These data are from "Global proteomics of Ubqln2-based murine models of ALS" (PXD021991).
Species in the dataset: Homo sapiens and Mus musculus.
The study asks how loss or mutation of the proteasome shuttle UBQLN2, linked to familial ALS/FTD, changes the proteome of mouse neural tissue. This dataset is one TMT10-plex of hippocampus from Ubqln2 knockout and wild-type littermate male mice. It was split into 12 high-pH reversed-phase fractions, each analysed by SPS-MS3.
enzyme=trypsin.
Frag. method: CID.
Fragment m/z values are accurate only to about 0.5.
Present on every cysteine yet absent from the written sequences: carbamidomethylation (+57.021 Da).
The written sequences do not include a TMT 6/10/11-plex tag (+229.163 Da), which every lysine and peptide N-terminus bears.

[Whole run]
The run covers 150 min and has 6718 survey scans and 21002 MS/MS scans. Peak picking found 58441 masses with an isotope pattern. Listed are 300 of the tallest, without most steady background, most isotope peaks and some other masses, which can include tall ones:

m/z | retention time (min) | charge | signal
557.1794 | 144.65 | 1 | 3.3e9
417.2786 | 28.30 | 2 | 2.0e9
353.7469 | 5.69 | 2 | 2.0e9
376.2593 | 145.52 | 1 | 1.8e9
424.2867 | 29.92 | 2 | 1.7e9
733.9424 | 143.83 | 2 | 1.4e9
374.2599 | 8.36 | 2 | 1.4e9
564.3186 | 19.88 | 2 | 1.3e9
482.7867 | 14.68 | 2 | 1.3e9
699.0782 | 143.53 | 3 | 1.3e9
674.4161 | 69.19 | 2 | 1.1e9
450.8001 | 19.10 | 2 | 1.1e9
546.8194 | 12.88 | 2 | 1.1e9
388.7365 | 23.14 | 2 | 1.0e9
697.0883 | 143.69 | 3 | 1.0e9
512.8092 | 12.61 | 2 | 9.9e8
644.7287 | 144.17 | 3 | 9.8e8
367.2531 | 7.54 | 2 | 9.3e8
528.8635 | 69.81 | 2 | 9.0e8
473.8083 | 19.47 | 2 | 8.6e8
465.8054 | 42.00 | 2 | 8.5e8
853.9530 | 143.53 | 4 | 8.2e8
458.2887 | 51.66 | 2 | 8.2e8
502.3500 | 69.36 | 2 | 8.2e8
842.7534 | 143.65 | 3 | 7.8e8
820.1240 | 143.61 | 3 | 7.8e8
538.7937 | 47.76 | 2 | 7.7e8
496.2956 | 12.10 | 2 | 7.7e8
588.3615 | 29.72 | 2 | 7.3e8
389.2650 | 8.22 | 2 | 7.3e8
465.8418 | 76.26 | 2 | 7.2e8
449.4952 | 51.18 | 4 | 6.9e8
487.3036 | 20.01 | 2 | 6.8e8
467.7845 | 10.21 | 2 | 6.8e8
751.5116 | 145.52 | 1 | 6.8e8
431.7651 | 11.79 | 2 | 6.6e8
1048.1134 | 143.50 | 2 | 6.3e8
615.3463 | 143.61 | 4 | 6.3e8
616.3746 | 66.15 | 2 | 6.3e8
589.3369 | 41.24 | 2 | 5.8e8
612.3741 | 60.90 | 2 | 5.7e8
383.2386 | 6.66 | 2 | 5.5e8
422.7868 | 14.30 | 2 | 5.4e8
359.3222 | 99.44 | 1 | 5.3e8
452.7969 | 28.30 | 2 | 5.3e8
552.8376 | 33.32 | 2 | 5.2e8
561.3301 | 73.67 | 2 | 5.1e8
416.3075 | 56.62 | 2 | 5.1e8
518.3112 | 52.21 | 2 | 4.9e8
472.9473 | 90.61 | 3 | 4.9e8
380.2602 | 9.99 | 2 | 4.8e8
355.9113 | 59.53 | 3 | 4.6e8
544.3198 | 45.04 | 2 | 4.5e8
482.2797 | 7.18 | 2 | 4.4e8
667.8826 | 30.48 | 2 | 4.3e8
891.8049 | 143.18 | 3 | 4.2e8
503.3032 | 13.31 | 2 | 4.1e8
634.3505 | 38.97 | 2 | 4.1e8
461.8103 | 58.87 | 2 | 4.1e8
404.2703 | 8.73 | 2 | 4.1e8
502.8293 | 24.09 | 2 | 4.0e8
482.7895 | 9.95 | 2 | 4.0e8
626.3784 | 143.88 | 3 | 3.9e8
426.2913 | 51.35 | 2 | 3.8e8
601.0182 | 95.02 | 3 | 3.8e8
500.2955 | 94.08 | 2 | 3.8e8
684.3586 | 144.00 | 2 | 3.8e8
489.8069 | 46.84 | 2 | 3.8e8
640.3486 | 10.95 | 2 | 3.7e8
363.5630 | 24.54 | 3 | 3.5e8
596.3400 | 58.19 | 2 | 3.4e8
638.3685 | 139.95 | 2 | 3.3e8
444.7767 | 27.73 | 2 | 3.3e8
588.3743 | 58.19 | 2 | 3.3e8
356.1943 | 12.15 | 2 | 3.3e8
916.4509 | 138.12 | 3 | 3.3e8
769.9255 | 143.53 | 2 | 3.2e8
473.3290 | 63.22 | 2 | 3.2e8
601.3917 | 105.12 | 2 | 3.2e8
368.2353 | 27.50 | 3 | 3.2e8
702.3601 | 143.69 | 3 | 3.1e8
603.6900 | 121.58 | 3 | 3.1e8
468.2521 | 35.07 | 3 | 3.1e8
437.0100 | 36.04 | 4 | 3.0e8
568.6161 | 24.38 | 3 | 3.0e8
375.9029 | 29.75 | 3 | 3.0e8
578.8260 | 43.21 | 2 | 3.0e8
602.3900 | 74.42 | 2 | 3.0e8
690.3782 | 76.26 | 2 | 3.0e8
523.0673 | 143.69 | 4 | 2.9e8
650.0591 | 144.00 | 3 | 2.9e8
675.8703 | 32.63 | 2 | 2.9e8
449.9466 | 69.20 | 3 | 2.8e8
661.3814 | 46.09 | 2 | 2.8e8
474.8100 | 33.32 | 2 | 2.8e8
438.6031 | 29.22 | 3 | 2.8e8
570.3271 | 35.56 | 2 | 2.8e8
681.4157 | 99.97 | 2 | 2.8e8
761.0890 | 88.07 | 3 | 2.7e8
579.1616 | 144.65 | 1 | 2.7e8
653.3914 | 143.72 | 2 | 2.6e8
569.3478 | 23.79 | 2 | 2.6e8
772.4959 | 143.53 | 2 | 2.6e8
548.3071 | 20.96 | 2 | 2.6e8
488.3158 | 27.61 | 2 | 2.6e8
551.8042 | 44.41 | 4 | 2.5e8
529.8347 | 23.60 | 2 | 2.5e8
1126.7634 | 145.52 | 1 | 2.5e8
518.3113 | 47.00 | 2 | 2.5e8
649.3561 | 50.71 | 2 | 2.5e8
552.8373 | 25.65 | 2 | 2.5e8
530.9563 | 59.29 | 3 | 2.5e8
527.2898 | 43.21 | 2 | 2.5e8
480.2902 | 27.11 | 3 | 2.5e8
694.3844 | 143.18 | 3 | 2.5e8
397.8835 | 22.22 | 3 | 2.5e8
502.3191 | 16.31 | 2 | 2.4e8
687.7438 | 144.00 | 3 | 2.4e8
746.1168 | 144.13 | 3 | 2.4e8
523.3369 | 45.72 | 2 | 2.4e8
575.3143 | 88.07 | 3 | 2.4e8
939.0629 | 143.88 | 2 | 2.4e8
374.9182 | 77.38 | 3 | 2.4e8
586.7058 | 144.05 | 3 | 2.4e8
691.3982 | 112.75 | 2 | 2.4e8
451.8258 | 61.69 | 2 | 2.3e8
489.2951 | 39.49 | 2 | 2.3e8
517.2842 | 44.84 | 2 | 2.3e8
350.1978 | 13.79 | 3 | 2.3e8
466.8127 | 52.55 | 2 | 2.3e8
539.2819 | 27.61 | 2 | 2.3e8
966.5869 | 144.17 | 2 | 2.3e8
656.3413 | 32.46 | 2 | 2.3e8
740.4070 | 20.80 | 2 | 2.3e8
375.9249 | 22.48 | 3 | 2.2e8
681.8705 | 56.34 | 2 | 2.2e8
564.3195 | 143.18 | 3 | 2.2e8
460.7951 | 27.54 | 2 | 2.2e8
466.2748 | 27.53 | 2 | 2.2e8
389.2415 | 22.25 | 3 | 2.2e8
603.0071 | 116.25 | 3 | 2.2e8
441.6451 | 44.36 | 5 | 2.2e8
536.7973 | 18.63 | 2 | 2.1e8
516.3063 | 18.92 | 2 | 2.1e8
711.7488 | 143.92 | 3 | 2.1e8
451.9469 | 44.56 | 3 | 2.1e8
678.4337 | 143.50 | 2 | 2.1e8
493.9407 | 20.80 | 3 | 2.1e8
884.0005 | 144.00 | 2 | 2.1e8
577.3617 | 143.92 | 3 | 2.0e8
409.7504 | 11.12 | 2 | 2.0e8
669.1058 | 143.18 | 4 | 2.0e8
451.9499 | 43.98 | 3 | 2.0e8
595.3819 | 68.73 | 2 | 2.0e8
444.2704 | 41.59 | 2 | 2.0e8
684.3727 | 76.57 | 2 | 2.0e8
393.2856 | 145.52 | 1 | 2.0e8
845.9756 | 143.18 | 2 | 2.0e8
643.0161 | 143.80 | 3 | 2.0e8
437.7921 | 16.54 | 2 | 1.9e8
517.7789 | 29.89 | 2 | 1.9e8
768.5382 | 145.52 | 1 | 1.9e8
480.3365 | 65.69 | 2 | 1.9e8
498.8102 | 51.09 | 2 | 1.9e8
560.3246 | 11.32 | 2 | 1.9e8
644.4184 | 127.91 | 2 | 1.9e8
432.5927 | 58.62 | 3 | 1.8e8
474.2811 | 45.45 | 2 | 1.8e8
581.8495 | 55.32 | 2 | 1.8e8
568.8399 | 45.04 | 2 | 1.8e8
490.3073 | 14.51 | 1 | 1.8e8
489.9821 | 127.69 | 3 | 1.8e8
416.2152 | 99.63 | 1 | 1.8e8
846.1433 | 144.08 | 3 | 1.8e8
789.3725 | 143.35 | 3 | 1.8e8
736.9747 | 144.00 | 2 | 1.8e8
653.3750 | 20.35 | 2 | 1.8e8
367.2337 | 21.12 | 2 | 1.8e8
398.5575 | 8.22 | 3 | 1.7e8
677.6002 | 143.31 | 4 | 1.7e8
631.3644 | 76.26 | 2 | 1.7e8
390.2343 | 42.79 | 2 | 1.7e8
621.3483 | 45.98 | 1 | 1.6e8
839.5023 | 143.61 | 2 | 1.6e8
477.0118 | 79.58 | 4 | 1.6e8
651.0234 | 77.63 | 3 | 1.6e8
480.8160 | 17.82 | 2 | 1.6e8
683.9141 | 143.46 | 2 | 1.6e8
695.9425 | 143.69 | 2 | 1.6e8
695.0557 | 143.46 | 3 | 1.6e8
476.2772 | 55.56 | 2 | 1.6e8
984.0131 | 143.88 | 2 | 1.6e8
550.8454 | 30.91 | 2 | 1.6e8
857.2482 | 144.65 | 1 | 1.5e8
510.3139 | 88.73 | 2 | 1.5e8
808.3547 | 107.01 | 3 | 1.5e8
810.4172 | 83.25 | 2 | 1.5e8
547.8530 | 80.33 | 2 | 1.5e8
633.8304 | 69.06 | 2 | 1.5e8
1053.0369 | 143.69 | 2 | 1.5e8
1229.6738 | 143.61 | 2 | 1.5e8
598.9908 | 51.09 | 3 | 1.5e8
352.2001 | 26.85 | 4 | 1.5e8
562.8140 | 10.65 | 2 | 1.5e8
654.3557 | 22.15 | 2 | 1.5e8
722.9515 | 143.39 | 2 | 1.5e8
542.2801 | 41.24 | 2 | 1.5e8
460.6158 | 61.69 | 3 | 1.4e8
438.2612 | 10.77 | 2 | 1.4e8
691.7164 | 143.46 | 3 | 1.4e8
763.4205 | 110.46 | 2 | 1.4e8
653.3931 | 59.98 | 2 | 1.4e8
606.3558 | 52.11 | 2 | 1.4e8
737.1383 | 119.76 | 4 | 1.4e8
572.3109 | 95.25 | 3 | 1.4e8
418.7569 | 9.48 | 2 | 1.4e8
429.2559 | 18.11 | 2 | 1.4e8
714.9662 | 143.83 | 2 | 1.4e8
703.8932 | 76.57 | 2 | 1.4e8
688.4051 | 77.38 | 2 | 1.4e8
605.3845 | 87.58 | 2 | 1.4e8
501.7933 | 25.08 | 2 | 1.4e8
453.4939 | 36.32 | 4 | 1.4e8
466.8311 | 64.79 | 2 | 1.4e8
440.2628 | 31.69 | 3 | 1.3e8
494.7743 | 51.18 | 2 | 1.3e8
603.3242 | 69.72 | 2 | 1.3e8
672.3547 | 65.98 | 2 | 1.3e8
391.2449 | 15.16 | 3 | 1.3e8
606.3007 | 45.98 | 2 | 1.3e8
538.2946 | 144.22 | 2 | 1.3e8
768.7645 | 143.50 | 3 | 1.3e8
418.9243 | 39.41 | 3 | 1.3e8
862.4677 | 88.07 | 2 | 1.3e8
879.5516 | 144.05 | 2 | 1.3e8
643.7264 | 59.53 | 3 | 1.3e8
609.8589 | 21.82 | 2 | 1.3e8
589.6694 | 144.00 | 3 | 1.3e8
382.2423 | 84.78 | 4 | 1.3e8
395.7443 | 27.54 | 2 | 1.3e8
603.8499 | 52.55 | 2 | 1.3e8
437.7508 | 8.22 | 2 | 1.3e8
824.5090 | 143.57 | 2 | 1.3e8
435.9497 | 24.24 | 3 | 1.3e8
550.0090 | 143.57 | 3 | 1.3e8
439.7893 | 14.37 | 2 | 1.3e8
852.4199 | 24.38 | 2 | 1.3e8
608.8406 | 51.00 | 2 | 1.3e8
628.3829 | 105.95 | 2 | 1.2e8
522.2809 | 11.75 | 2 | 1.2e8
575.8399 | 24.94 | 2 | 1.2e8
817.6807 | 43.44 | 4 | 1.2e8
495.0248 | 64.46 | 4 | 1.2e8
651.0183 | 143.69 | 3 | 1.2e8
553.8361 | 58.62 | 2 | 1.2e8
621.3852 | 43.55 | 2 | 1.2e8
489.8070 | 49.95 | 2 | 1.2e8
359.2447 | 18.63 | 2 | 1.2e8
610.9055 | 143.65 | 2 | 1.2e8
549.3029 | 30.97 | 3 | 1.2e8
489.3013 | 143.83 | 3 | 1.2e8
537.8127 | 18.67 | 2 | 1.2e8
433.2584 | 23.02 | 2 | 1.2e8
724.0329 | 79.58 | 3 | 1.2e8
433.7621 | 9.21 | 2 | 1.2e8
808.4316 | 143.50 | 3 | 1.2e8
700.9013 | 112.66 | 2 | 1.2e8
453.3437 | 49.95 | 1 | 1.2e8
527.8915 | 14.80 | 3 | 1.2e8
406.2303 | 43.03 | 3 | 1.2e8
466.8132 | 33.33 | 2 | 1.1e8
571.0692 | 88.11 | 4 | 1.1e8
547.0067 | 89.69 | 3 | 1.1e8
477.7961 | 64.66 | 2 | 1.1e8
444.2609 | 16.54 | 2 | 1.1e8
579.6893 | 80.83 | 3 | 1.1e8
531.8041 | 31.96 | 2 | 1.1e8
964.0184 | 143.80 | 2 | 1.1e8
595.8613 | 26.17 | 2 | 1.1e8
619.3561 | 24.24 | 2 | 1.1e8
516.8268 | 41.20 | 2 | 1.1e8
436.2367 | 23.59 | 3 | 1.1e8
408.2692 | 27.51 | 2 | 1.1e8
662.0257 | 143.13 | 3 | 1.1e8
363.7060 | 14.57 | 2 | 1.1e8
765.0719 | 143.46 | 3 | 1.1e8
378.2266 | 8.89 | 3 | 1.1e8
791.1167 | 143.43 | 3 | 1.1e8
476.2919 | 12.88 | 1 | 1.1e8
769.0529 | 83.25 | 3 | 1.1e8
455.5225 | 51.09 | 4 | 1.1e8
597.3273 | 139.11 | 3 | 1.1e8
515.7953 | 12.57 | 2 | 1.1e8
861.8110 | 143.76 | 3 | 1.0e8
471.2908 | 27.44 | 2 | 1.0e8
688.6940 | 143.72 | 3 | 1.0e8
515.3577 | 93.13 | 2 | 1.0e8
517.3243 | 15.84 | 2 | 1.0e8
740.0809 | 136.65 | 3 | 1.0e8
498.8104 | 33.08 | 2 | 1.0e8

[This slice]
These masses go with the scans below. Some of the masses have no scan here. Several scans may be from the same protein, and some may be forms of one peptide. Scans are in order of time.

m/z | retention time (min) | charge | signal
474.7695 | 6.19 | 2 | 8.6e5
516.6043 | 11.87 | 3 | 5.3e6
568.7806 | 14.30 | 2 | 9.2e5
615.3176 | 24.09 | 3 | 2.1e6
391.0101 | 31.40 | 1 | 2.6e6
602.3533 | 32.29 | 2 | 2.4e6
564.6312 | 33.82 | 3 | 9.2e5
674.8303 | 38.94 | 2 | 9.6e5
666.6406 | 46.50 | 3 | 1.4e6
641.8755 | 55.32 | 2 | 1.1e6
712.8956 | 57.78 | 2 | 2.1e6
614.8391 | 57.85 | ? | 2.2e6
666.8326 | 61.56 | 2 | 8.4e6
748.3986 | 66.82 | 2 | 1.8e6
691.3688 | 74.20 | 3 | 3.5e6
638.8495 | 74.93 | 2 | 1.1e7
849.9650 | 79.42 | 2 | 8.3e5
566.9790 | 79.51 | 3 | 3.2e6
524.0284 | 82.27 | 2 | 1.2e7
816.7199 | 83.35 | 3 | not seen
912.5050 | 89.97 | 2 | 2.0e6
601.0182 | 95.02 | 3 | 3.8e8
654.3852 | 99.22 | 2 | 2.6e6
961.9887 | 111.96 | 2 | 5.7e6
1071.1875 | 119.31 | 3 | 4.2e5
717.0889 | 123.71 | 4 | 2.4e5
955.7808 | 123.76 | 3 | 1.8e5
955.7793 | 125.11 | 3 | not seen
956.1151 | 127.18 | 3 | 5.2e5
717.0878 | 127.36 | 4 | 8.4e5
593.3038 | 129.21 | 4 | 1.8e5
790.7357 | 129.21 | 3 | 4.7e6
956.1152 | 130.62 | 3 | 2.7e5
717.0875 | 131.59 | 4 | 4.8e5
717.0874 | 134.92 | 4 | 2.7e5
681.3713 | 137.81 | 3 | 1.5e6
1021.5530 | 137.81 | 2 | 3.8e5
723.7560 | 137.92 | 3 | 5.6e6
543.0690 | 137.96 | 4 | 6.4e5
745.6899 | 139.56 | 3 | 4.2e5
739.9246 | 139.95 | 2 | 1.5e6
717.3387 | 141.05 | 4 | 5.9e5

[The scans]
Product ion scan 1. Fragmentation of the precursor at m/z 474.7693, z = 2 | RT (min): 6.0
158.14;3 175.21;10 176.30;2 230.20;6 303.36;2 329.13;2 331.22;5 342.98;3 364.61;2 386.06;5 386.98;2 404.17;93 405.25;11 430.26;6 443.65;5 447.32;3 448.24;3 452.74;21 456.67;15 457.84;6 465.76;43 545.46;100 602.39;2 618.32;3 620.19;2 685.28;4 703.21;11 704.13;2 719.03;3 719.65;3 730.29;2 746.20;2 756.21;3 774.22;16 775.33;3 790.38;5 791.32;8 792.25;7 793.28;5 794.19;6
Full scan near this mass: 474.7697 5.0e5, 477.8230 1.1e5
Potential peptides: {"TVDGTAR": 0.98}
Annotated peaks: 158.14 y1-NH3 | 175.21 y1 | 303.36 a1 | 329.13 y3-H2O | 331.22 b1 | 404.17 y4 | 405.25 y4 iso1 | 430.26 b2 | 465.76 parent-H2O^2 | 545.46 b3 | 602.39 b4 | 618.32 y6 | 685.28 b5-H2O | 703.21 b5 | 704.13 b5 iso1 | 774.22 b6 | 775.33 b6 iso1

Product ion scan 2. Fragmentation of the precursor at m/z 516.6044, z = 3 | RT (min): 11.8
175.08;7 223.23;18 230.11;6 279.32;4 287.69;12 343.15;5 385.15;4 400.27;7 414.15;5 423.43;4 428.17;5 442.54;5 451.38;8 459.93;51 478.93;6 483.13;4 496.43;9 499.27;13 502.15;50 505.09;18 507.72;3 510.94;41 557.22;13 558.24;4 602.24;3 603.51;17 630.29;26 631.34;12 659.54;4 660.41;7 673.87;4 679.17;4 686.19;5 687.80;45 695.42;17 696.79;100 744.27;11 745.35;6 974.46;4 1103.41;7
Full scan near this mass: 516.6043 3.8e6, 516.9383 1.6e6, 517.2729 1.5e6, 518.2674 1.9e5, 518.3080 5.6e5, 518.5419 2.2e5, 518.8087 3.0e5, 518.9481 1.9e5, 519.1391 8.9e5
Potential peptides: {"IGTENTEENRR": 0.99}
Annotated peaks: 175.08 y1 | 223.23 y3^2 | 287.69 y4^2 | 343.15 b1 | 400.27 b2 | 414.15 b6-H2O^2 | 423.43 b6^2 | 428.17 y3-NH3 | 459.93 y7^2 | 478.93 b7-H2O^2 | 483.13 b3-H2O | 510.94 parent-H2O^3 | 557.22 y4-NH3 | 558.24 y4-NH3 iso1 | 603.51 y10^2 | 630.29 b4 | 631.34 b4 iso1 | 687.80 b10^2 | 744.27 b5 | 745.35 b5 iso1 | 974.46 b7 | 1103.41 b8

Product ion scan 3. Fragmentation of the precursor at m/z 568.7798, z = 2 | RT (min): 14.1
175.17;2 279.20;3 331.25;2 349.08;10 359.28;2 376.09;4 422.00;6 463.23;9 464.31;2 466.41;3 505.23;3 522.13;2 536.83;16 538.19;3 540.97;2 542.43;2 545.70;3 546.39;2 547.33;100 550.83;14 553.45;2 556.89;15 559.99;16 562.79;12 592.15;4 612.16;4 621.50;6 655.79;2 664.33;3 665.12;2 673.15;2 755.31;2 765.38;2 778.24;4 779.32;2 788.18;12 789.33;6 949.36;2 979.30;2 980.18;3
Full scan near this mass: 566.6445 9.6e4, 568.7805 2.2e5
Potential peptides: {"EWQDSSR": 0.98}
Annotated peaks: 349.08 y3 | 559.99 parent-H2O^2 | 592.15 y5 | 673.15 b3 | 778.24 y6 | 779.32 y6 iso1 | 788.18 b4 | 789.33 b4 iso1

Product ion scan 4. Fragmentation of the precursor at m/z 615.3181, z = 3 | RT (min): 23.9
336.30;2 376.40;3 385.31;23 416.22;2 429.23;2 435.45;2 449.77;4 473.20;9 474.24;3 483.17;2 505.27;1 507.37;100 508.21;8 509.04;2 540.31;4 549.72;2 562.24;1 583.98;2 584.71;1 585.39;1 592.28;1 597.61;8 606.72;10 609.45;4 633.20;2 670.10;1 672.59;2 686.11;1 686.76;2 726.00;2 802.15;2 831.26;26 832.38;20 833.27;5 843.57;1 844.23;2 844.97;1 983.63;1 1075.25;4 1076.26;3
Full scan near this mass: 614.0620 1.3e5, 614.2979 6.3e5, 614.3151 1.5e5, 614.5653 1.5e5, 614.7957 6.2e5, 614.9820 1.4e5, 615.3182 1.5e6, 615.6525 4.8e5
Potential peptides: {"RNPGDEDPTCPK": 0.99}
Annotated peaks: 385.31 b5^2 | 449.77 b6^2 | 473.20 y2 | 474.24 y2 iso1 | 507.37 b7^2 | 606.72 b9^2 | 609.45 parent-H2O^3 | 686.76 b10^2 | 831.26 y5 | 1075.25 y7 | 1076.26 y7 iso1

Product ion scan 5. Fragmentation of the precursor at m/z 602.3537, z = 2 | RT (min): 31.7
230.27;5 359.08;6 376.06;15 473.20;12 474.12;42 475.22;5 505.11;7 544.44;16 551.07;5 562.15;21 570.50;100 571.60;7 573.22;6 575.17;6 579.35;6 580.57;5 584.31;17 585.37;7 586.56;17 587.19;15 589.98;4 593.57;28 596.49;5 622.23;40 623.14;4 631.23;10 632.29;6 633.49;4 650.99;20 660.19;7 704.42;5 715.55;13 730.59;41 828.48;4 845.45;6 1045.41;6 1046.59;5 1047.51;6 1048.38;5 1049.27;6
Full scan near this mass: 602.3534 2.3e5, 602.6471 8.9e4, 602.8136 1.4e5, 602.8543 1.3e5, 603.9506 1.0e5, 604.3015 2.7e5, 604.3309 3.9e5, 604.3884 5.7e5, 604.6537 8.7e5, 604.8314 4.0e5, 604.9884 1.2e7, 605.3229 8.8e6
Potential peptides: {"EDVSPAK": 0.95}
Annotated peaks: 376.06 y1 | 474.12 b2 | 475.22 b2 iso1 | 544.44 y3 | 573.22 b3 | 593.57 parent-H2O^2 | 631.23 y4 | 660.19 b4 | 730.59 y5 | 845.45 y6

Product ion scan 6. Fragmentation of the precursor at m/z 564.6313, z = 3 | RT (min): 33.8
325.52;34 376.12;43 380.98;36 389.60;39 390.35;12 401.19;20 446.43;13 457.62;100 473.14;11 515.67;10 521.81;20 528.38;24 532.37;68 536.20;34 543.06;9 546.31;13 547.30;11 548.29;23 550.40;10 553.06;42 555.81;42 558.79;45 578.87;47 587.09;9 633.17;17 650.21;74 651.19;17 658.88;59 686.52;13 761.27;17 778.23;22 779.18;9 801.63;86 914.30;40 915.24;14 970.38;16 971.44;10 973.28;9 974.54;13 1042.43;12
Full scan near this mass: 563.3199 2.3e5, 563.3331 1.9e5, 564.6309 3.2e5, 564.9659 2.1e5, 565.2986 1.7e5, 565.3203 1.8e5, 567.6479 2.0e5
Potential peptides: {"QQEADIQNCK": 0.99}
Annotated peaks: 325.52 y3^2 | 376.12 y1 | 389.60 y4^2 | 401.19 b5^2 | 446.43 y5^2 | 457.62 b6^2 | 521.81 b7^2 | 536.20 y2 | 558.79 parent-H2O^3 | 578.87 b8^2 | 633.17 y3-NH3 | 650.21 y3 | 651.19 y3 iso1 | 658.88 b9^2 | 761.27 y4-NH3 | 778.23 y4 | 779.18 y4 iso1 | 914.30 b6 | 915.24 b6 iso1 | 1042.43 b7

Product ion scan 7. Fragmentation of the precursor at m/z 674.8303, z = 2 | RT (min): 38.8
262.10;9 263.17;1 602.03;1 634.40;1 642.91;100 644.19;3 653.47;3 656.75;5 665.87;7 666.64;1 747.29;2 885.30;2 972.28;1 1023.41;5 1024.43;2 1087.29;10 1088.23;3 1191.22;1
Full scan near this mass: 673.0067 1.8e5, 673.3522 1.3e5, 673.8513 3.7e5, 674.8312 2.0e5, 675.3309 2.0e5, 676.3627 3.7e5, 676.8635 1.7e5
Potential peptides: {"M(ox)SPWPQDSR": 0.99}
Annotated peaks: 262.10 y2 | 665.87 parent-H2O^2 | 747.29 b4 | 1087.29 b7 | 1088.23 b7 iso1

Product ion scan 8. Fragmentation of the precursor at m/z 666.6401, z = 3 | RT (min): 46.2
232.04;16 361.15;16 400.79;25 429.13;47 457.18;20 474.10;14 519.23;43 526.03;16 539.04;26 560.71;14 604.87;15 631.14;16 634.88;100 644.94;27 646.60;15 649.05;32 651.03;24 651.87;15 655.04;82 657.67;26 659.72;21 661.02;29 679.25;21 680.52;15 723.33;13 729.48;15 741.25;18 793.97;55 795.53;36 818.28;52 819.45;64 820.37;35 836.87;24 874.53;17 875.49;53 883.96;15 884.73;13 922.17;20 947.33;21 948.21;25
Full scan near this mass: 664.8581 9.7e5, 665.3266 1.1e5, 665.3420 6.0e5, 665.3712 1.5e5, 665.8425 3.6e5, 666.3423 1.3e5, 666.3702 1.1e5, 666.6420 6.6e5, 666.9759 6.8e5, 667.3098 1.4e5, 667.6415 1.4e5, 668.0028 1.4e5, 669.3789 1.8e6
Potential peptides: {"LNPTYEEQDCGTEGR": 0.99}
Annotated peaks: 232.04 y2 | 361.15 y3 | 429.13 a2 | 457.18 b2 | 519.23 y5 | 526.03 y9^2 | 539.04 b7^2 | 655.04 b4 | 679.25 y6 | 793.97 y7 | 818.28 b5 | 819.45 b12^2 | 883.96 b13^2 | 922.17 y8 | 947.33 b6

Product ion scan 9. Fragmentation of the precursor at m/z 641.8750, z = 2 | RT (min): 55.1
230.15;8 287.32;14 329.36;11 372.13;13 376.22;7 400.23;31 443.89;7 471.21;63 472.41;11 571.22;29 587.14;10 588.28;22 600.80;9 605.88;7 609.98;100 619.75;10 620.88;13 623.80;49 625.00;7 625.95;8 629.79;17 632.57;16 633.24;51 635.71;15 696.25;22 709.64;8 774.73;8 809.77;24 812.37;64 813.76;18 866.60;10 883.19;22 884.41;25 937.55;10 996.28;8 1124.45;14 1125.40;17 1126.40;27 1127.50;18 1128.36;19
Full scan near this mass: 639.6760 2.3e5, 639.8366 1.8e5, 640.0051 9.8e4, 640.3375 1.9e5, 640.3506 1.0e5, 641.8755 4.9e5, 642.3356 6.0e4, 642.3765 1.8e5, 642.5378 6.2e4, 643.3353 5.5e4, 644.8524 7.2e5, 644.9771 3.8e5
Potential peptides: {"GLAPQLGANGR": 0.99}
Annotated peaks: 287.32 b1 | 372.13 a2 | 400.23 b2 | 471.21 b3 | 587.14 y6 | 633.24 parent-H2O^2 | 696.25 b5 | 812.37 y8 | 866.60 b7 | 883.19 y9 | 937.55 b8 | 996.28 y10

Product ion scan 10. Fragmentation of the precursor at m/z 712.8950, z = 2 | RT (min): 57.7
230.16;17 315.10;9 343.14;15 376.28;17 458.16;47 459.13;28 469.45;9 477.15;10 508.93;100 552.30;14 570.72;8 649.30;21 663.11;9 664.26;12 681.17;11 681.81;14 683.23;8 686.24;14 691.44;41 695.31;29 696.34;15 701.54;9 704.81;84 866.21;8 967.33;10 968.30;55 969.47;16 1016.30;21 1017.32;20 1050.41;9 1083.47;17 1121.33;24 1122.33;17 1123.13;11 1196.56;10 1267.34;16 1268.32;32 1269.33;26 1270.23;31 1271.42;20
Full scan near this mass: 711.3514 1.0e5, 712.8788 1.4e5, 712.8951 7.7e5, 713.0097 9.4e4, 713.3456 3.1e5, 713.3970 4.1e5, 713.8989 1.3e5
Potential peptides: {"LDTGNSMTK": 0.99}
Annotated peaks: 315.10 a1 | 343.14 b1 | 376.28 y1 | 458.16 b2 | 477.15 y2 | 695.31 y4 | 696.34 y4 iso1 | 704.81 parent-NH3^2 | 866.21 y6 | 967.33 y7

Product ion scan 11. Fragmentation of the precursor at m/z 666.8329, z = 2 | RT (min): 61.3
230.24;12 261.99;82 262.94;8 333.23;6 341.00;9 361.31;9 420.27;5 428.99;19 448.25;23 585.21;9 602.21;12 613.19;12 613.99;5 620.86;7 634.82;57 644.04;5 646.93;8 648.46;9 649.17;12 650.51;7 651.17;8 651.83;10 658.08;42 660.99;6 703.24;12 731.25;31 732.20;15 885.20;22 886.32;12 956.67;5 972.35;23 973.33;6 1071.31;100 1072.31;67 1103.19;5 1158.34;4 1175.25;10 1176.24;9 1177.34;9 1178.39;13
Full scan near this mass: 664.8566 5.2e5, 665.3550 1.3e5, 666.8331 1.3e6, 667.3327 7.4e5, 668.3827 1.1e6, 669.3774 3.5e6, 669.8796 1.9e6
Relative to scan 7, this peptide measures about 15.99 Da lighter. Recurring here: scan 7's y2. Shifted by that mass: scan 7's b4 to 731.25, b7 to 1071.31.
Potential peptides: {"MSPWPQDSR": 0.99}
Annotated peaks: 261.99 y2 | 333.23 a1 | 361.31 b1 | 420.27 a2 | 448.25 b2 | 585.21 y5-NH3 | 602.21 y5 | 658.08 parent-H2O^2 | 703.24 a4 | 731.25 b4 | 732.20 b4 iso1 | 885.20 y7 | 886.32 y7 iso1 | 972.35 y8 | 973.33 y8 iso1 | 1071.31 b7 | 1072.31 b7 iso1 | 1158.34 b8

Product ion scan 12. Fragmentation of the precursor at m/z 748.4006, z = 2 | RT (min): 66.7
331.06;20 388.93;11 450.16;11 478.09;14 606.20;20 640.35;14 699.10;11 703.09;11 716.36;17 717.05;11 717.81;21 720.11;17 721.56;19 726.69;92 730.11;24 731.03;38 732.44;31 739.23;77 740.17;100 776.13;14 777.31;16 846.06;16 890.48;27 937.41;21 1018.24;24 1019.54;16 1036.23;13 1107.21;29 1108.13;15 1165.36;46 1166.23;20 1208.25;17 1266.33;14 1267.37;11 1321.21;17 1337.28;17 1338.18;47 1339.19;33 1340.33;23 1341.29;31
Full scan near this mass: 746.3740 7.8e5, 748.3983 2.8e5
Potential peptides: {"TFQNGCVATLR": 0.99}
Annotated peaks: 331.06 b1 | 388.93 y3 | 450.16 a2 | 478.09 b2 | 606.20 b3 | 703.09 b4-NH3 | 720.11 b4 | 739.23 parent-H2O^2 | 740.17 parent-NH3^2 | 776.13 y7 | 777.31 b5 | 890.48 y8 | 937.41 b6 | 1018.24 y9 | 1036.23 b7 | 1107.21 b8 | 1108.13 b8 iso1 | 1165.36 y10 | 1166.23 y10 iso1 | 1208.25 b9 | 1321.21 b10

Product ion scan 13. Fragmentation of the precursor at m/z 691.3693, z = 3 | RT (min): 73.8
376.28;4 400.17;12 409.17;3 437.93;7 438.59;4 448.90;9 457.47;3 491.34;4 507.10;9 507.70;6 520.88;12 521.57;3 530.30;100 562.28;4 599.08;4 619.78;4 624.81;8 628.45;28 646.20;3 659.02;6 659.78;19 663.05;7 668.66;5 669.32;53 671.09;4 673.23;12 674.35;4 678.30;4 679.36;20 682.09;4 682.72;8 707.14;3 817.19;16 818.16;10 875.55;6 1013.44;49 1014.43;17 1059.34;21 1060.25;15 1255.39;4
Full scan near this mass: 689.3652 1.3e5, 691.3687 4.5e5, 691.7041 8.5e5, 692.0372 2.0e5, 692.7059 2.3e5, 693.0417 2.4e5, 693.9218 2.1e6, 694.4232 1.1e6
Potential peptides: {"DGVNTTPVPSPASEDK": 0.90}
Annotated peaks: 376.28 y1 | 507.10 b8^2 | 530.30 y8^2 | 599.08 b10^2 | 628.45 y10^2 | 679.36 y11^2 | 707.14 y4 | 817.19 b6 | 818.16 b6 iso1 | 1013.44 b8 | 1014.43 b8 iso1 | 1059.34 y8 | 1060.25 y8 iso1 | 1255.39 y10

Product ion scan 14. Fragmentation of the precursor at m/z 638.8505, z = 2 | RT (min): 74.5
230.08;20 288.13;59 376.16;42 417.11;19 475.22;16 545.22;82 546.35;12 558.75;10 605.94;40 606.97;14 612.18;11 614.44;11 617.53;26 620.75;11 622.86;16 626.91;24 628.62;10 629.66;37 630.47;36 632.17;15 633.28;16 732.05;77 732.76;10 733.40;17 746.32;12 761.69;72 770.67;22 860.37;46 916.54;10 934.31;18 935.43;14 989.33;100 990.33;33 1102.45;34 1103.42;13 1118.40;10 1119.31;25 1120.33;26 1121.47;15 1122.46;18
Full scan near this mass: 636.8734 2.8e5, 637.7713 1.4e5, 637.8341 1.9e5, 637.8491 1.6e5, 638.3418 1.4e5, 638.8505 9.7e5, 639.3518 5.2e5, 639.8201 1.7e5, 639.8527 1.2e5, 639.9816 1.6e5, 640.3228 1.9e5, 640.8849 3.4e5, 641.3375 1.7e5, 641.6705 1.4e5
Potential peptides: {"LSDSVEELR": 0.99}
Annotated peaks: 288.13 y2 | 417.11 y3 | 545.22 b3 | 546.35 b3 iso1 | 629.66 parent-H2O^2 | 632.17 b4 | 860.37 b6 | 934.31 y8 | 989.33 b7 | 990.33 b7 iso1 | 1102.45 b8 | 1103.42 b8 iso1

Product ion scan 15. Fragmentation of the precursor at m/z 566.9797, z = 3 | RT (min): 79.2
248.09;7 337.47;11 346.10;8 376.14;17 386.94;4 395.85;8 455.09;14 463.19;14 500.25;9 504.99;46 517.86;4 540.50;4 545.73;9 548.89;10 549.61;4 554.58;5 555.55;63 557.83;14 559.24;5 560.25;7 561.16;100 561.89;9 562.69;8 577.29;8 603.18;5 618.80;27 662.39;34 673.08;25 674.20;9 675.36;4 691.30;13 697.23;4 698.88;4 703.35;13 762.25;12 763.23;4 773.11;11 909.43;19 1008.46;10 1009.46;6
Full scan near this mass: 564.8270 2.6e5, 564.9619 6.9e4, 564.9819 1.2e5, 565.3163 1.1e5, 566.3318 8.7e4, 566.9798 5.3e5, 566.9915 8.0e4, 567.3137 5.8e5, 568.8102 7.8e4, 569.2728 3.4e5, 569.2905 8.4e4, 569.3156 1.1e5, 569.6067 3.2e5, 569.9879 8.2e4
Potential peptides: {"QQEFFVNNSK": 0.99}
Annotated peaks: 346.10 y4^2 | 376.14 y1 | 395.85 y5^2 | 455.09 b5^2 | 463.19 y2 | 504.99 b6^2 | 559.24 y3-H2O | 560.25 y3-NH3 | 561.16 parent-H2O^3 | 561.89 b7^2 | 577.29 y3 | 618.80 b8^2 | 662.39 b9^2 | 691.30 y4 | 762.25 b4 | 763.23 b4 iso1 | 909.43 b5 | 1008.46 b6 | 1009.46 b6 iso1

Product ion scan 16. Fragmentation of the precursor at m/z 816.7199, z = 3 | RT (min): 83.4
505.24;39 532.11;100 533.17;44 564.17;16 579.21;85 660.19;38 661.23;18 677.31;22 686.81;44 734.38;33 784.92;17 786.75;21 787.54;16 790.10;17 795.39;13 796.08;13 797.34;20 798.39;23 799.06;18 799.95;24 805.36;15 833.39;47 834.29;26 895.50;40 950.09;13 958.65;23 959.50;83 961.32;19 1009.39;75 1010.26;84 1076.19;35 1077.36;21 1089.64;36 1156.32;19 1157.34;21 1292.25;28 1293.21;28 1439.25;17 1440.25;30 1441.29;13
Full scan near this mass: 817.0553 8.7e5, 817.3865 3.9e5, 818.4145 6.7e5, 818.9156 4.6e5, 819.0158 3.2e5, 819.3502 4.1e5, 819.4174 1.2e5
Potential peptides: {"CSSIGVQDSEFPDHQPYPR": 0.99}
Annotated peaks: 505.24 y8^2 | 532.11 y4 | 533.17 y4 iso1 | 564.17 b3 | 579.21 y9^2 | 660.19 y5 | 661.23 y5 iso1 | 677.31 b4 | 686.81 y11^2 | 734.38 b5 | 797.34 y6 | 805.36 a6 | 833.39 b6 | 834.29 b6 iso1 | 950.09 b15-H2O^2 | 958.65 b15^2 | 961.32 b7 | 1009.39 y8 | 1076.19 b8 | 1077.36 b8 iso1 | 1156.32 y9 | 1292.25 b10 | 1293.21 b10 iso1

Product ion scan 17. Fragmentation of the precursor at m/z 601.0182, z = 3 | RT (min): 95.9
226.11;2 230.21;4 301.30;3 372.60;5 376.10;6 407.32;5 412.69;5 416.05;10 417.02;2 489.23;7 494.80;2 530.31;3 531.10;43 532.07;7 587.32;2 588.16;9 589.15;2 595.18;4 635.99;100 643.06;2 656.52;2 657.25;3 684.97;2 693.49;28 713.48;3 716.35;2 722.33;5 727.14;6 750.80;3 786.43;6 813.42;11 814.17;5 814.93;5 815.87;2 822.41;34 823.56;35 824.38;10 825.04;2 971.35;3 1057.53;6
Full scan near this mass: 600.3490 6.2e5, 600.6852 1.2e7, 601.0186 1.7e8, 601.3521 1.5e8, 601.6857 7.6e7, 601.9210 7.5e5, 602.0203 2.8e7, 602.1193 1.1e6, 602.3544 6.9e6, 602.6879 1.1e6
Potential peptides: {"ADDGRPFPQVIK": 0.99}
Annotated peaks: 372.60 b5^2 | 376.10 y1 | 407.32 y5^2 | 416.05 b2 | 417.02 b2 iso1 | 489.23 y2 | 531.10 b3 | 532.07 b3 iso1 | 588.16 b4 | 589.15 b4 iso1 | 635.99 y9^2 | 657.25 b10^2 | 693.49 y10^2 | 713.48 b11^2 | 716.35 y4 | 727.14 b5-NH3 | 750.80 y11^2 | 813.42 y5 | 971.35 b7-NH3 | 1057.53 y7

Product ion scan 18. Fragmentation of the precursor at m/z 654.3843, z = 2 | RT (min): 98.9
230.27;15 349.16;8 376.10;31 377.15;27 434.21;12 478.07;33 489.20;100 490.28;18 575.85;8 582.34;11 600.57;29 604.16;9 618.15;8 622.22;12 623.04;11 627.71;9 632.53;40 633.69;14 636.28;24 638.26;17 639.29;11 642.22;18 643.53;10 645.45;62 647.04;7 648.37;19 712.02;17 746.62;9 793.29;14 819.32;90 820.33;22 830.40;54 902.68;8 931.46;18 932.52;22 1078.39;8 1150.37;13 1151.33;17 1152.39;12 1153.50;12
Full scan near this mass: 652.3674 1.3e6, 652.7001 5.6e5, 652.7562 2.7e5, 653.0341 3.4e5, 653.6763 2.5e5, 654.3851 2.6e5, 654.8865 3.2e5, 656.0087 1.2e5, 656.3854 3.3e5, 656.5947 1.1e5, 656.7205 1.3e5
Potential peptides: {"FTPEDLK": 0.95}
Annotated peaks: 349.16 a1 | 376.10 y1 | 377.15 b1 | 478.07 b2 | 489.20 y2 | 490.28 y2 iso1 | 645.45 parent-H2O^2 | 819.32 b5 | 820.33 b5 iso1 | 830.40 y5 | 931.46 y6 | 932.52 b6

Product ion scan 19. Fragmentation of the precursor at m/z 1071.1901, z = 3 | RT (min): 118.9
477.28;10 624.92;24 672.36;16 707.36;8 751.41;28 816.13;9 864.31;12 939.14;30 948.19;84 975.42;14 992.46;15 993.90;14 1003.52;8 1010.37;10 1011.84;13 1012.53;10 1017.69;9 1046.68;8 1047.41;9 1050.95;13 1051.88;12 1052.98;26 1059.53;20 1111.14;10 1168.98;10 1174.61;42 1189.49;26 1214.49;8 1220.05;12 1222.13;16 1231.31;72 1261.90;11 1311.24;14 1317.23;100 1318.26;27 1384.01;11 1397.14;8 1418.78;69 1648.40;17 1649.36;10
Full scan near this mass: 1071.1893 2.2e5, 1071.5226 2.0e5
Potential peptides: {"SEPETTGEEQPSFSEVQQQLCNTK": 0.90}
Annotated peaks: 477.28 y2 | 624.92 y8^2 | 672.36 b4 | 751.41 y4 or b12^2 | 864.31 y5 | 939.14 y14-H2O^2 | 948.19 y14^2 | 975.42 y6-NH3 | 992.46 y6 | 1011.84 y15^2 | 1046.68 b17^2 | 1174.61 b19^2 | 1189.49 b9 | 1220.05 y19^2 | 1222.13 b20-H2O^2 | 1231.31 b20^2 | 1311.24 b21^2 | 1317.23 b10 | 1318.26 b10 iso1 | 1384.01 y22^2 | 1418.78 b23^2

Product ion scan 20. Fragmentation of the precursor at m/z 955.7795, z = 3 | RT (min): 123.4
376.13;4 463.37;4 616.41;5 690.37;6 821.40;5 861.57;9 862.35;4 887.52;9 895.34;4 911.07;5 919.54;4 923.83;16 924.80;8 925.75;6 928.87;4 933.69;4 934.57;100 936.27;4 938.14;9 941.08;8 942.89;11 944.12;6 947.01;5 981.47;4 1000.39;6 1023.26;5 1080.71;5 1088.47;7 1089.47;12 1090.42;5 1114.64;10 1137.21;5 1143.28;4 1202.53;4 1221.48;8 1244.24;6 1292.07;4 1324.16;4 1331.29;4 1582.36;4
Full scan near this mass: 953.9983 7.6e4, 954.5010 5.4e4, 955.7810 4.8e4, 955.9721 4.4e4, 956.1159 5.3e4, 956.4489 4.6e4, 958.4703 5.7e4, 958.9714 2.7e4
Potential peptides: {"DAAEAEAWM(ox)GEQELHMMGQEK": 0.90}
Annotated peaks: 376.13 y1 | 690.37 y4 | 821.40 y5 | 887.52 b7 | 934.57 y6-H2O | 1088.47 b17^2 | 1089.47 y7 | 1090.42 y7 iso1

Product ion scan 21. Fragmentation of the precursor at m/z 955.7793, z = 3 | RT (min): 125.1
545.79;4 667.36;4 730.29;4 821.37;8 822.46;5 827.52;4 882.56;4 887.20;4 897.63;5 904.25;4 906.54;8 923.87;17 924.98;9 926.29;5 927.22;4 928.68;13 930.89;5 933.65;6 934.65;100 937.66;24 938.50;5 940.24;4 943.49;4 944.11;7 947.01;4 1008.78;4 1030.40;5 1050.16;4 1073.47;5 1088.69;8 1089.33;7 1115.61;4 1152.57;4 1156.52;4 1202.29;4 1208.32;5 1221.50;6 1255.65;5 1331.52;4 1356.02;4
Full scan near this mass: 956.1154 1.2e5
Potential peptides: {"DAAEAEAWM(ox)GEQELHMMGQEK": 0.85, "something unlisted": 0.15}
Annotated peaks: 730.29 y10^2 | 821.37 y5 | 822.46 y5 iso1 | 1073.47 b8 | 1088.69 b17^2 | 1331.52 y9

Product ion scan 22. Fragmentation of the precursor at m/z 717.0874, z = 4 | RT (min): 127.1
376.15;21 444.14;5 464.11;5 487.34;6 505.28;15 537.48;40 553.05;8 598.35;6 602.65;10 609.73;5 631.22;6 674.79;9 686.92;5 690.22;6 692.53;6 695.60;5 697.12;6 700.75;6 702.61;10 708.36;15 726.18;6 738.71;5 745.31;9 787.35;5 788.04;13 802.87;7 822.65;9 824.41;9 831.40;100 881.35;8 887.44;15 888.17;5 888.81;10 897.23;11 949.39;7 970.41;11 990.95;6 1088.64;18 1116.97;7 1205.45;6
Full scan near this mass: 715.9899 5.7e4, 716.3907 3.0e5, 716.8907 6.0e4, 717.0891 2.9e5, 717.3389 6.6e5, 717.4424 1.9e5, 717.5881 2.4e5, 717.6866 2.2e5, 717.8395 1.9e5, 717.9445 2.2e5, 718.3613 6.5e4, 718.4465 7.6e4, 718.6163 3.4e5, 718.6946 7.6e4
The same neutral mass as scan 20, in a different charge state, but 4 min later. A modification may sit on another residue here, which would move the fragments between the two sites. Recurring here: that scan's b7, b17^2, y1 and y4.
Potential peptides: {"DAAEAEAWMGEQELHMM(ox)GQEK": 0.50, "DAAEAEAWMGEQELHM(ox)MGQEK": 0.45}
Annotated peaks under the best match: 376.15 y1 | 505.28 y2 | 537.48 b8^2 | 609.73 y8^2 | 631.22 b10^2 | 674.79 y9^2 | 686.92 b11-H2O^2 | 690.22 y4 | 802.87 y11^2 | 822.65 y12-H2O^2 | 824.41 b13^2 | 831.40 y12^2 | 881.35 b14^2 | 887.44 b7 | 897.23 y13^2 | 949.39 b15^2 | 1088.64 b17^2

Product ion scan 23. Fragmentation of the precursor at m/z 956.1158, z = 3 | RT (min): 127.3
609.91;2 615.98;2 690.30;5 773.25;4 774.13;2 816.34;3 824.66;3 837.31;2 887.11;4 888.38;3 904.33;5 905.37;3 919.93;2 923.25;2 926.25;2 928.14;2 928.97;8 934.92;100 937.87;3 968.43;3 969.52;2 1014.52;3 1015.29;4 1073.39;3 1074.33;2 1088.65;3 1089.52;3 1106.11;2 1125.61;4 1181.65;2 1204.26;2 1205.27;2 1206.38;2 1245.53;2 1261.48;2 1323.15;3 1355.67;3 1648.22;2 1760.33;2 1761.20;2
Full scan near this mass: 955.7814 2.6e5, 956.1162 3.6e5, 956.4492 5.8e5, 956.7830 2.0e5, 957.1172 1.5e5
Potential peptides: {"DAAEAEAWMGEQELHMM(ox)GQEK via the M+1 peak": 0.90, "DAAEAEAWMGEQELHM(ox)MGQEK via the M+1 peak": 0.05}
Annotated peaks under the best match: 690.30 y4 | 816.34 b6 | 837.31 y5 | 968.43 y6 | 1073.39 b8 | 1074.33 b8 iso1 | 1088.65 b17^2 | 1125.61 y17^2 | 1261.48 b10

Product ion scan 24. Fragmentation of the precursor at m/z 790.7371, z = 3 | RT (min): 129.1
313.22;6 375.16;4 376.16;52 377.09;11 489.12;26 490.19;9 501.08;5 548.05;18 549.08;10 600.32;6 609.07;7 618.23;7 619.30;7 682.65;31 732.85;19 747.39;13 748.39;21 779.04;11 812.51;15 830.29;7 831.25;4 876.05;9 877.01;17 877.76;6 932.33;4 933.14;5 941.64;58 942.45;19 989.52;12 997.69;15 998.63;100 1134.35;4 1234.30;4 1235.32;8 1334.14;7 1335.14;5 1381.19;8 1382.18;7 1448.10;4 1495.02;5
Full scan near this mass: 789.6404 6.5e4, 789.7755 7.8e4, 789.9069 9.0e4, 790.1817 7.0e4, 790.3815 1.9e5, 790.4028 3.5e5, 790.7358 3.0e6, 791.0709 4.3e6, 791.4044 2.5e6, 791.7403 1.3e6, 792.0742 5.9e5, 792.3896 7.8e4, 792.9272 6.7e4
Potential peptides: {"CASPGQSDTTFLEEELK": 0.99}
Annotated peaks: 376.16 y1 | 377.09 y1 iso1 | 489.12 y2 | 490.19 y2 iso1 | 548.05 b3 | 600.32 y3-H2O | 618.23 y3 | 619.30 y8^2 | 682.65 b11-H2O^2 | 747.39 y4 | 812.51 b13^2 | 830.29 b6 | 831.25 b6 iso1 | 877.01 b14^2 | 932.33 b15-H2O^2 | 941.64 b15^2 | 989.52 y6 | 997.69 b16^2 | 1234.30 b10

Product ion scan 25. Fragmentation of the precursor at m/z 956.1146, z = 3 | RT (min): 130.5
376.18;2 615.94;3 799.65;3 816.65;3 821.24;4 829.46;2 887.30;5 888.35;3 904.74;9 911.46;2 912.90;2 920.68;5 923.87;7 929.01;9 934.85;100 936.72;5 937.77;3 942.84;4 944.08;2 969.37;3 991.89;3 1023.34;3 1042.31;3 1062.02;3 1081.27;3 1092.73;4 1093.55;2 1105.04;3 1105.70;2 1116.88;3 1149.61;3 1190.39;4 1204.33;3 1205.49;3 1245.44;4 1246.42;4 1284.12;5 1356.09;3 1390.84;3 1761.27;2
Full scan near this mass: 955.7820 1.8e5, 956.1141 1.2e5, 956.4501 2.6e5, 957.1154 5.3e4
Potential peptides: {"DAAEAEAWMGEQELHM(ox)MGQEK via the M+1 peak": 0.70, "DAAEAEAWMGEQELHMM(ox)GQEK via the M+1 peak": 0.10, "something unlisted": 0.20}
Annotated peaks under the best match: 376.18 y1 | 821.24 y5 | 887.30 b7 | 888.35 b7 iso1 | 1204.33 b9 | 1245.44 b20^2

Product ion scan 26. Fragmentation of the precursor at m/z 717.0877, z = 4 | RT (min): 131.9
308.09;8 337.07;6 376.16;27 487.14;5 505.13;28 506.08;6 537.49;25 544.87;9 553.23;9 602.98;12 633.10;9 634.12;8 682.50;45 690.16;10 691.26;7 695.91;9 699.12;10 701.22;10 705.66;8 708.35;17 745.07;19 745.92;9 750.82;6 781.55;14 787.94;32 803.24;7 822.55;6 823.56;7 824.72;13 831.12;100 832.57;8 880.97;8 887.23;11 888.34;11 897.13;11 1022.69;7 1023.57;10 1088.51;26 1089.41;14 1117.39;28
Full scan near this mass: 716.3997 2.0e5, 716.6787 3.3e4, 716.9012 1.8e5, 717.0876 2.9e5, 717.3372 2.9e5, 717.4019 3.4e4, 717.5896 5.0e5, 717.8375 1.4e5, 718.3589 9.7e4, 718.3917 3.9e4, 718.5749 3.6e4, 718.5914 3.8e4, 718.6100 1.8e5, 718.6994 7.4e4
The same neutral mass as scan 20, at another charge, but 8 min later. A modification may sit on another residue here, which would move the fragments between the two sites. The peaks in common include that scan's b7, b17^2, y1 and y4.
Potential peptides: {"DAAEAEAWMGEQELHM(ox)MGQEK": 0.55, "DAAEAEAWMGEQELHMM(ox)GQEK": 0.40}
Annotated peaks under the best match: 376.16 y1 | 505.13 y2 | 506.08 y2 iso1 | 553.23 y7^2 | 633.10 y3 | 690.16 y4 | 695.91 b11^2 | 824.72 b13^2 | 831.12 y12^2 | 880.97 b14^2 | 887.23 b7 | 897.13 y13^2 | 1022.69 b16^2 | 1088.51 b17^2

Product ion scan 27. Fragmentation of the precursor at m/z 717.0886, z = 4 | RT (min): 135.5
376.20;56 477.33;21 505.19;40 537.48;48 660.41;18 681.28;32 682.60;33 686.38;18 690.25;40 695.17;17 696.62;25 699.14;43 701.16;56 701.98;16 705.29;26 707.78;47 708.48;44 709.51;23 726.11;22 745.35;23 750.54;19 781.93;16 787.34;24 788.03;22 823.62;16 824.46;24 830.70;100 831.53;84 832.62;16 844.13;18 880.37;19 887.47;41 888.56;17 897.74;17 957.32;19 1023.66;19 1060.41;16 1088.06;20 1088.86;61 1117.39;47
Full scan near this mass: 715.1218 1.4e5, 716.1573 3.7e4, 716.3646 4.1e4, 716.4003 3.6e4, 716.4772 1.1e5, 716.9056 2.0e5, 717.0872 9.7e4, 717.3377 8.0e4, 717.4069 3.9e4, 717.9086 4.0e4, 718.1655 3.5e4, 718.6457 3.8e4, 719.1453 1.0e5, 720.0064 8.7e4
Potential peptides: {"DAAEAEAWMGEQELHM(ox)MGQEK": 0.30, "DAAEAEAWMGEQELHMM(ox)GQEK": 0.30, "DAAEAEAWM(ox)GEQELHMMGQEK": 0.25}
Annotated peaks under the best match: 376.20 y1 | 505.19 y2 | 660.41 y14^3 | 690.25 y4 | 824.46 b13^2 | 887.47 b7 | 888.56 b7 iso1 | 1088.86 b17^2 | 1117.39 b18^2

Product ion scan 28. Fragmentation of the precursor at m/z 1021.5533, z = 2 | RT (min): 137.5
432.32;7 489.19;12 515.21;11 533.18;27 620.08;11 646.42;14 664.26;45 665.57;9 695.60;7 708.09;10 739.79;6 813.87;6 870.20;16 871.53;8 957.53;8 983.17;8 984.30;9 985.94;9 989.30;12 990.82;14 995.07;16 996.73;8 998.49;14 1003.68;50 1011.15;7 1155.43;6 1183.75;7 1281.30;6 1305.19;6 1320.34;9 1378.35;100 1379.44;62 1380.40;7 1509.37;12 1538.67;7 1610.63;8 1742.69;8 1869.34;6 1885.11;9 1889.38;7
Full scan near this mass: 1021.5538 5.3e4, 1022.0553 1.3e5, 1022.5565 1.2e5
Potential peptides: {"AMTMPPVSQPEGSIVLR": 0.99}
Annotated peaks: 432.32 b2 | 515.21 b3-H2O | 533.18 b3 | 646.42 b4-H2O | 664.26 b4 | 870.20 y8 | 871.53 y16^2 | 957.53 b7 | 998.49 y9 | 1155.43 b9-NH3 | 1378.35 y13 | 1379.44 y13 iso1 | 1610.63 y15

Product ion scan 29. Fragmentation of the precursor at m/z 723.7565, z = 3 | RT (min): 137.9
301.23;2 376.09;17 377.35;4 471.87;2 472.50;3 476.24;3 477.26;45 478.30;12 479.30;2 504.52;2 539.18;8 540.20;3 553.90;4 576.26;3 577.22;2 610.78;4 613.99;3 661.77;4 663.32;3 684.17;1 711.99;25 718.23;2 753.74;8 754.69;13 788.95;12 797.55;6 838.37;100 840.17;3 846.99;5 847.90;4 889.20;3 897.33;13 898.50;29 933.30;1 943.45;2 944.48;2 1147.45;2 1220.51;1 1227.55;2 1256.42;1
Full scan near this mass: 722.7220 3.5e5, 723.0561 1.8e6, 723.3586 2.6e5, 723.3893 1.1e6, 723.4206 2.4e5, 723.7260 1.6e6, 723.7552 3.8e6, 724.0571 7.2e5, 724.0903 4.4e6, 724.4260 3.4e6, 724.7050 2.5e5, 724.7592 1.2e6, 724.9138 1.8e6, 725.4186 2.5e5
Potential peptides: {"LPVPQNEVITDASVTK": 0.90}
Annotated peaks: 376.09 y1 | 477.26 y2 | 478.30 y2 iso1 | 539.18 b3 | 540.20 b3 iso1 | 553.90 b8^2 | 576.26 y3 | 610.78 b9^2 | 663.32 y4 | 753.74 b12^2 | 797.55 b13^2 | 838.37 b14-H2O^2 | 846.99 b14^2 | 897.33 b15^2

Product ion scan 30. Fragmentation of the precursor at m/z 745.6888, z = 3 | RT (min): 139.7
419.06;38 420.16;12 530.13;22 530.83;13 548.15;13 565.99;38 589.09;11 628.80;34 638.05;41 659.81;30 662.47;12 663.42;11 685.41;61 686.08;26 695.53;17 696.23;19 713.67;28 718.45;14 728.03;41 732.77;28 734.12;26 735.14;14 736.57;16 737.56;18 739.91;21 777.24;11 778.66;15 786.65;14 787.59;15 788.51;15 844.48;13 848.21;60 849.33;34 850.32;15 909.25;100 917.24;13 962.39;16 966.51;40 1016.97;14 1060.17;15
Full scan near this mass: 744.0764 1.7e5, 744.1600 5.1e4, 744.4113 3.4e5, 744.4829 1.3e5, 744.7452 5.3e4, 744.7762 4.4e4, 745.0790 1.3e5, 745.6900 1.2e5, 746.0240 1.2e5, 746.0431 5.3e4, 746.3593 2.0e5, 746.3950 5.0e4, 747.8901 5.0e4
Potential peptides: {"N(deam)GLGGEDDAAGSLWNEPFR": 0.70, "something unlisted": 0.30}
Annotated peaks: 419.06 y3 | 420.16 y3 iso1 | 530.13 b9^2 or y4-H2O | 548.15 y4 | 565.99 b10^2 | 589.09 y10^2 | 628.80 b12-H2O^2 | 638.05 b12^2 | 662.47 y5 | 685.41 b13-H2O^2 | 787.59 b14^2 | 844.48 b15^2 | 848.21 y6 | 849.33 y6 iso1 | 909.25 b16^2

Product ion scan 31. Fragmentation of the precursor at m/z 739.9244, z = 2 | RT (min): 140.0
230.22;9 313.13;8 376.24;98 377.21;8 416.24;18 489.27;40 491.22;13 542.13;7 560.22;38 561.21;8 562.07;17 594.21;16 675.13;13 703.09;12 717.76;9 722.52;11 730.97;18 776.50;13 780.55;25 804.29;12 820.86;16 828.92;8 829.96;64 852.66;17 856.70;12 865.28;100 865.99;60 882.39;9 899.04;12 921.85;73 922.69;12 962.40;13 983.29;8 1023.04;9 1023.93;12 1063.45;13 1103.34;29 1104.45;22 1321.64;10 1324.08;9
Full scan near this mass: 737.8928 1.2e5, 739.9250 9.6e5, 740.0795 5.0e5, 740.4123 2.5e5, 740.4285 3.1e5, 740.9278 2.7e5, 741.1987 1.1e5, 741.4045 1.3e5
Potential peptides: {"WTWTIADK": 0.99}
Annotated peaks: 376.24 y1 | 377.21 y1 iso1 | 416.24 b1 | 489.27 a2 | 491.22 y2 | 562.07 y3 | 675.13 a3 or y4 | 703.09 b3 | 730.97 parent-H2O^2 | 776.50 y5 | 804.29 b4 | 962.40 y6 | 1063.45 y7 | 1103.34 b7 | 1104.45 b7 iso1

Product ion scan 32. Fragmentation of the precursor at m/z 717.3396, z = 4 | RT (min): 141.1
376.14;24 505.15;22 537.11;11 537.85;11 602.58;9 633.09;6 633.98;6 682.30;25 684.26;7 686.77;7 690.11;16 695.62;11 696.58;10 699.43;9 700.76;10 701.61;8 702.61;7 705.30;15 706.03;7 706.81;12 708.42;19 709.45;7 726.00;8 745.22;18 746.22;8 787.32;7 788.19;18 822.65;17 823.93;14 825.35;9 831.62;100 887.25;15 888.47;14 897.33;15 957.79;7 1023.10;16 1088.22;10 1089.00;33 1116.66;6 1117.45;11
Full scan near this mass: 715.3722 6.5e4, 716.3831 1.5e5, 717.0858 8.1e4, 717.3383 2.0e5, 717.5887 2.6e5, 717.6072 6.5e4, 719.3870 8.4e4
Potential peptides: {"DAAEAEAWMGEQELHM(ox)MGQEK via the M+1 peak": 0.65, "DAAEAEAWMGEQELHMM(ox)GQEK via the M+1 peak": 0.20, "something unlisted": 0.15}
Annotated peaks under the best match: 376.14 y1 | 505.15 y2 | 633.09 y3 | 686.77 b11-H2O^2 | 690.11 y4 | 695.62 b11^2 | 831.62 y12^2 | 887.25 b7 | 897.33 y13^2 | 1023.10 b16^2 | 1088.22 b17^2 or y7-NH3

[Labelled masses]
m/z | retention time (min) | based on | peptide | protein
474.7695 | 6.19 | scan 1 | TVDGTAR | Slc8a2
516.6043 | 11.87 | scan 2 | IGTENTEENRR | Aldoa
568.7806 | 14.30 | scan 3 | EWQDSSR | Golgb1
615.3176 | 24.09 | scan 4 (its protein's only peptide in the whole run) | RNPGDEDPTCPK | CIP7 (Q9JM45) (rests on one peptide)
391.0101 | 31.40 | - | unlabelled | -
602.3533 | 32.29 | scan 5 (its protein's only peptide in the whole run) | EDVSPAK | Os9 (rests on one peptide)
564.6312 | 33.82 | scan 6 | QQEADIQNCK | Golgb1
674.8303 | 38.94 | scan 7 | M(ox)SPWPQDSR | Dlgap2
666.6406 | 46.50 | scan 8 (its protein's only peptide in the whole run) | LNPTYEEQDCGTEGR | Sh2d5 (rests on one peptide)
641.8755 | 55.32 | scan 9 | GLAPQLGANGR | Camta2
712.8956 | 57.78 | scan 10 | LDTGNSMTK | Cep41
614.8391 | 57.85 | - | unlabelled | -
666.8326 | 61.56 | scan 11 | MSPWPQDSR | Dlgap2
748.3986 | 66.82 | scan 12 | TFQNGCVATLR | Pgm2l1
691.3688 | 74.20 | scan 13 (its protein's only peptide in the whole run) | DGVNTTPVPSPASEDK | Macrod2 (rests on one peptide)
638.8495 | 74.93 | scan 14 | LSDSVEELR | a variant or close relative of Tomm34
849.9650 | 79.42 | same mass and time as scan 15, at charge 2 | QQEFFVNNSK | Daam1
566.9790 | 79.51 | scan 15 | QQEFFVNNSK | Daam1
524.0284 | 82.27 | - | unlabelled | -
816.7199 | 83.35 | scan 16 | CSSIGVQDSEFPDHQPYPR | Dlgap2
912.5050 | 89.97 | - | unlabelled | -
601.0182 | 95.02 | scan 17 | ADDGRPFPQVIK | Aldoa
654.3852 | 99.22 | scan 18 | FTPEDLK | Cep41
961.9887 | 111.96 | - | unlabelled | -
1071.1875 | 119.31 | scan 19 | SEPETTGEEQPSFSEVQQQLCNTK | Golgb1
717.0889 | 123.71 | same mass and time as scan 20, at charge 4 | DAAEAEAWM(ox)GEQELHMMGQEK | Sptbn2
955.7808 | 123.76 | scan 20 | DAAEAEAWM(ox)GEQELHMMGQEK | Sptbn2
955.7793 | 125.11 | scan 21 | DAAEAEAWM(ox)GEQELHMMGQEK | Sptbn2
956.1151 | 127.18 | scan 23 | DAAEAEAWMGEQELHMM(ox)GQEK via the M+1 peak (site uncertain) | Sptbn2
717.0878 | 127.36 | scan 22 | DAAEAEAWMGEQELHMM(ox)GQEK (site uncertain) | Sptbn2
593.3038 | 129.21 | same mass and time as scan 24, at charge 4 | CASPGQSDTTFLEEELK | Pgm2l1
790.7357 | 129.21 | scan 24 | CASPGQSDTTFLEEELK | Pgm2l1
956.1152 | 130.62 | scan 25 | DAAEAEAWMGEQELHM(ox)MGQEK via the M+1 peak (uncertain) | Sptbn2, if the peptide is right
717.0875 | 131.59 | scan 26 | DAAEAEAWMGEQELHM(ox)MGQEK (site uncertain) | Sptbn2
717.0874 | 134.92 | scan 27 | DAAEAEAWMGEQELHM(ox)MGQEK (site uncertain) | Sptbn2
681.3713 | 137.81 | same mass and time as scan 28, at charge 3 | AMTMPPVSQPEGSIVLR | Sptbn2
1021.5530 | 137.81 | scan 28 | AMTMPPVSQPEGSIVLR | Sptbn2
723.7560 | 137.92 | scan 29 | LPVPQNEVITDASVTK | Eml4
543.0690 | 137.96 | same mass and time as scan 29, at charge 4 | LPVPQNEVITDASVTK | Eml4
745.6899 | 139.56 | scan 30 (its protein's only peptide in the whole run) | N(deam)GLGGEDDAAGSLWNEPFR (uncertain) | Gba2, if the peptide is right (rests on one peptide)
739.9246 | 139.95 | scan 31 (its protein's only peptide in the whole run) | WTWTIADK | Elovl4 (rests on one peptide)
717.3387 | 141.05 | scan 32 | DAAEAEAWMGEQELHM(ox)MGQEK via the M+1 peak (site uncertain) | Sptbn2

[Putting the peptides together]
- Scans 2 and 17: 2 peptides of Fructose-bisphosphate aldolase A (Aldoa, P05064). These scans cover residues 47-57 and 88-99 of its 364 residues.
- Scans 3, 6 and 19: 3 peptides of Golgb1 protein (Golgb1, B2RWW2). These scans cover residues 2332-2341, 2754-2760 and 3103-3126 of its 3238 residues.
- Scans 7, 11 and 16: 2 peptides of Disks large-associated protein 2 (Dlgap2, Q8BJ42). These scans cover residues 653-661 and 718-736 of its 1059 residues.
- Scans 10 and 18: 2 peptides of Centrosomal protein of 41 kDa (Cep41, Q99NF3). These scans cover residues 30-38 and 302-308 of its 373 residues.
- Scans 12 and 24: 2 peptides of Glucose 1,6-bisphosphate synthase (Pgm2l1, Q8CAA7). These scans cover residues 557-567 and 582-598 of its 621 residues.
- Scans 20, 21, 22, 23, 26, 27, 28 and 32: 2 peptides of Spectrin beta chain (Sptbn2, Q68FG2). These scans cover residues 1596-1616 and 2352-2368 of its 2388 residues. Scan 25 may belong here too.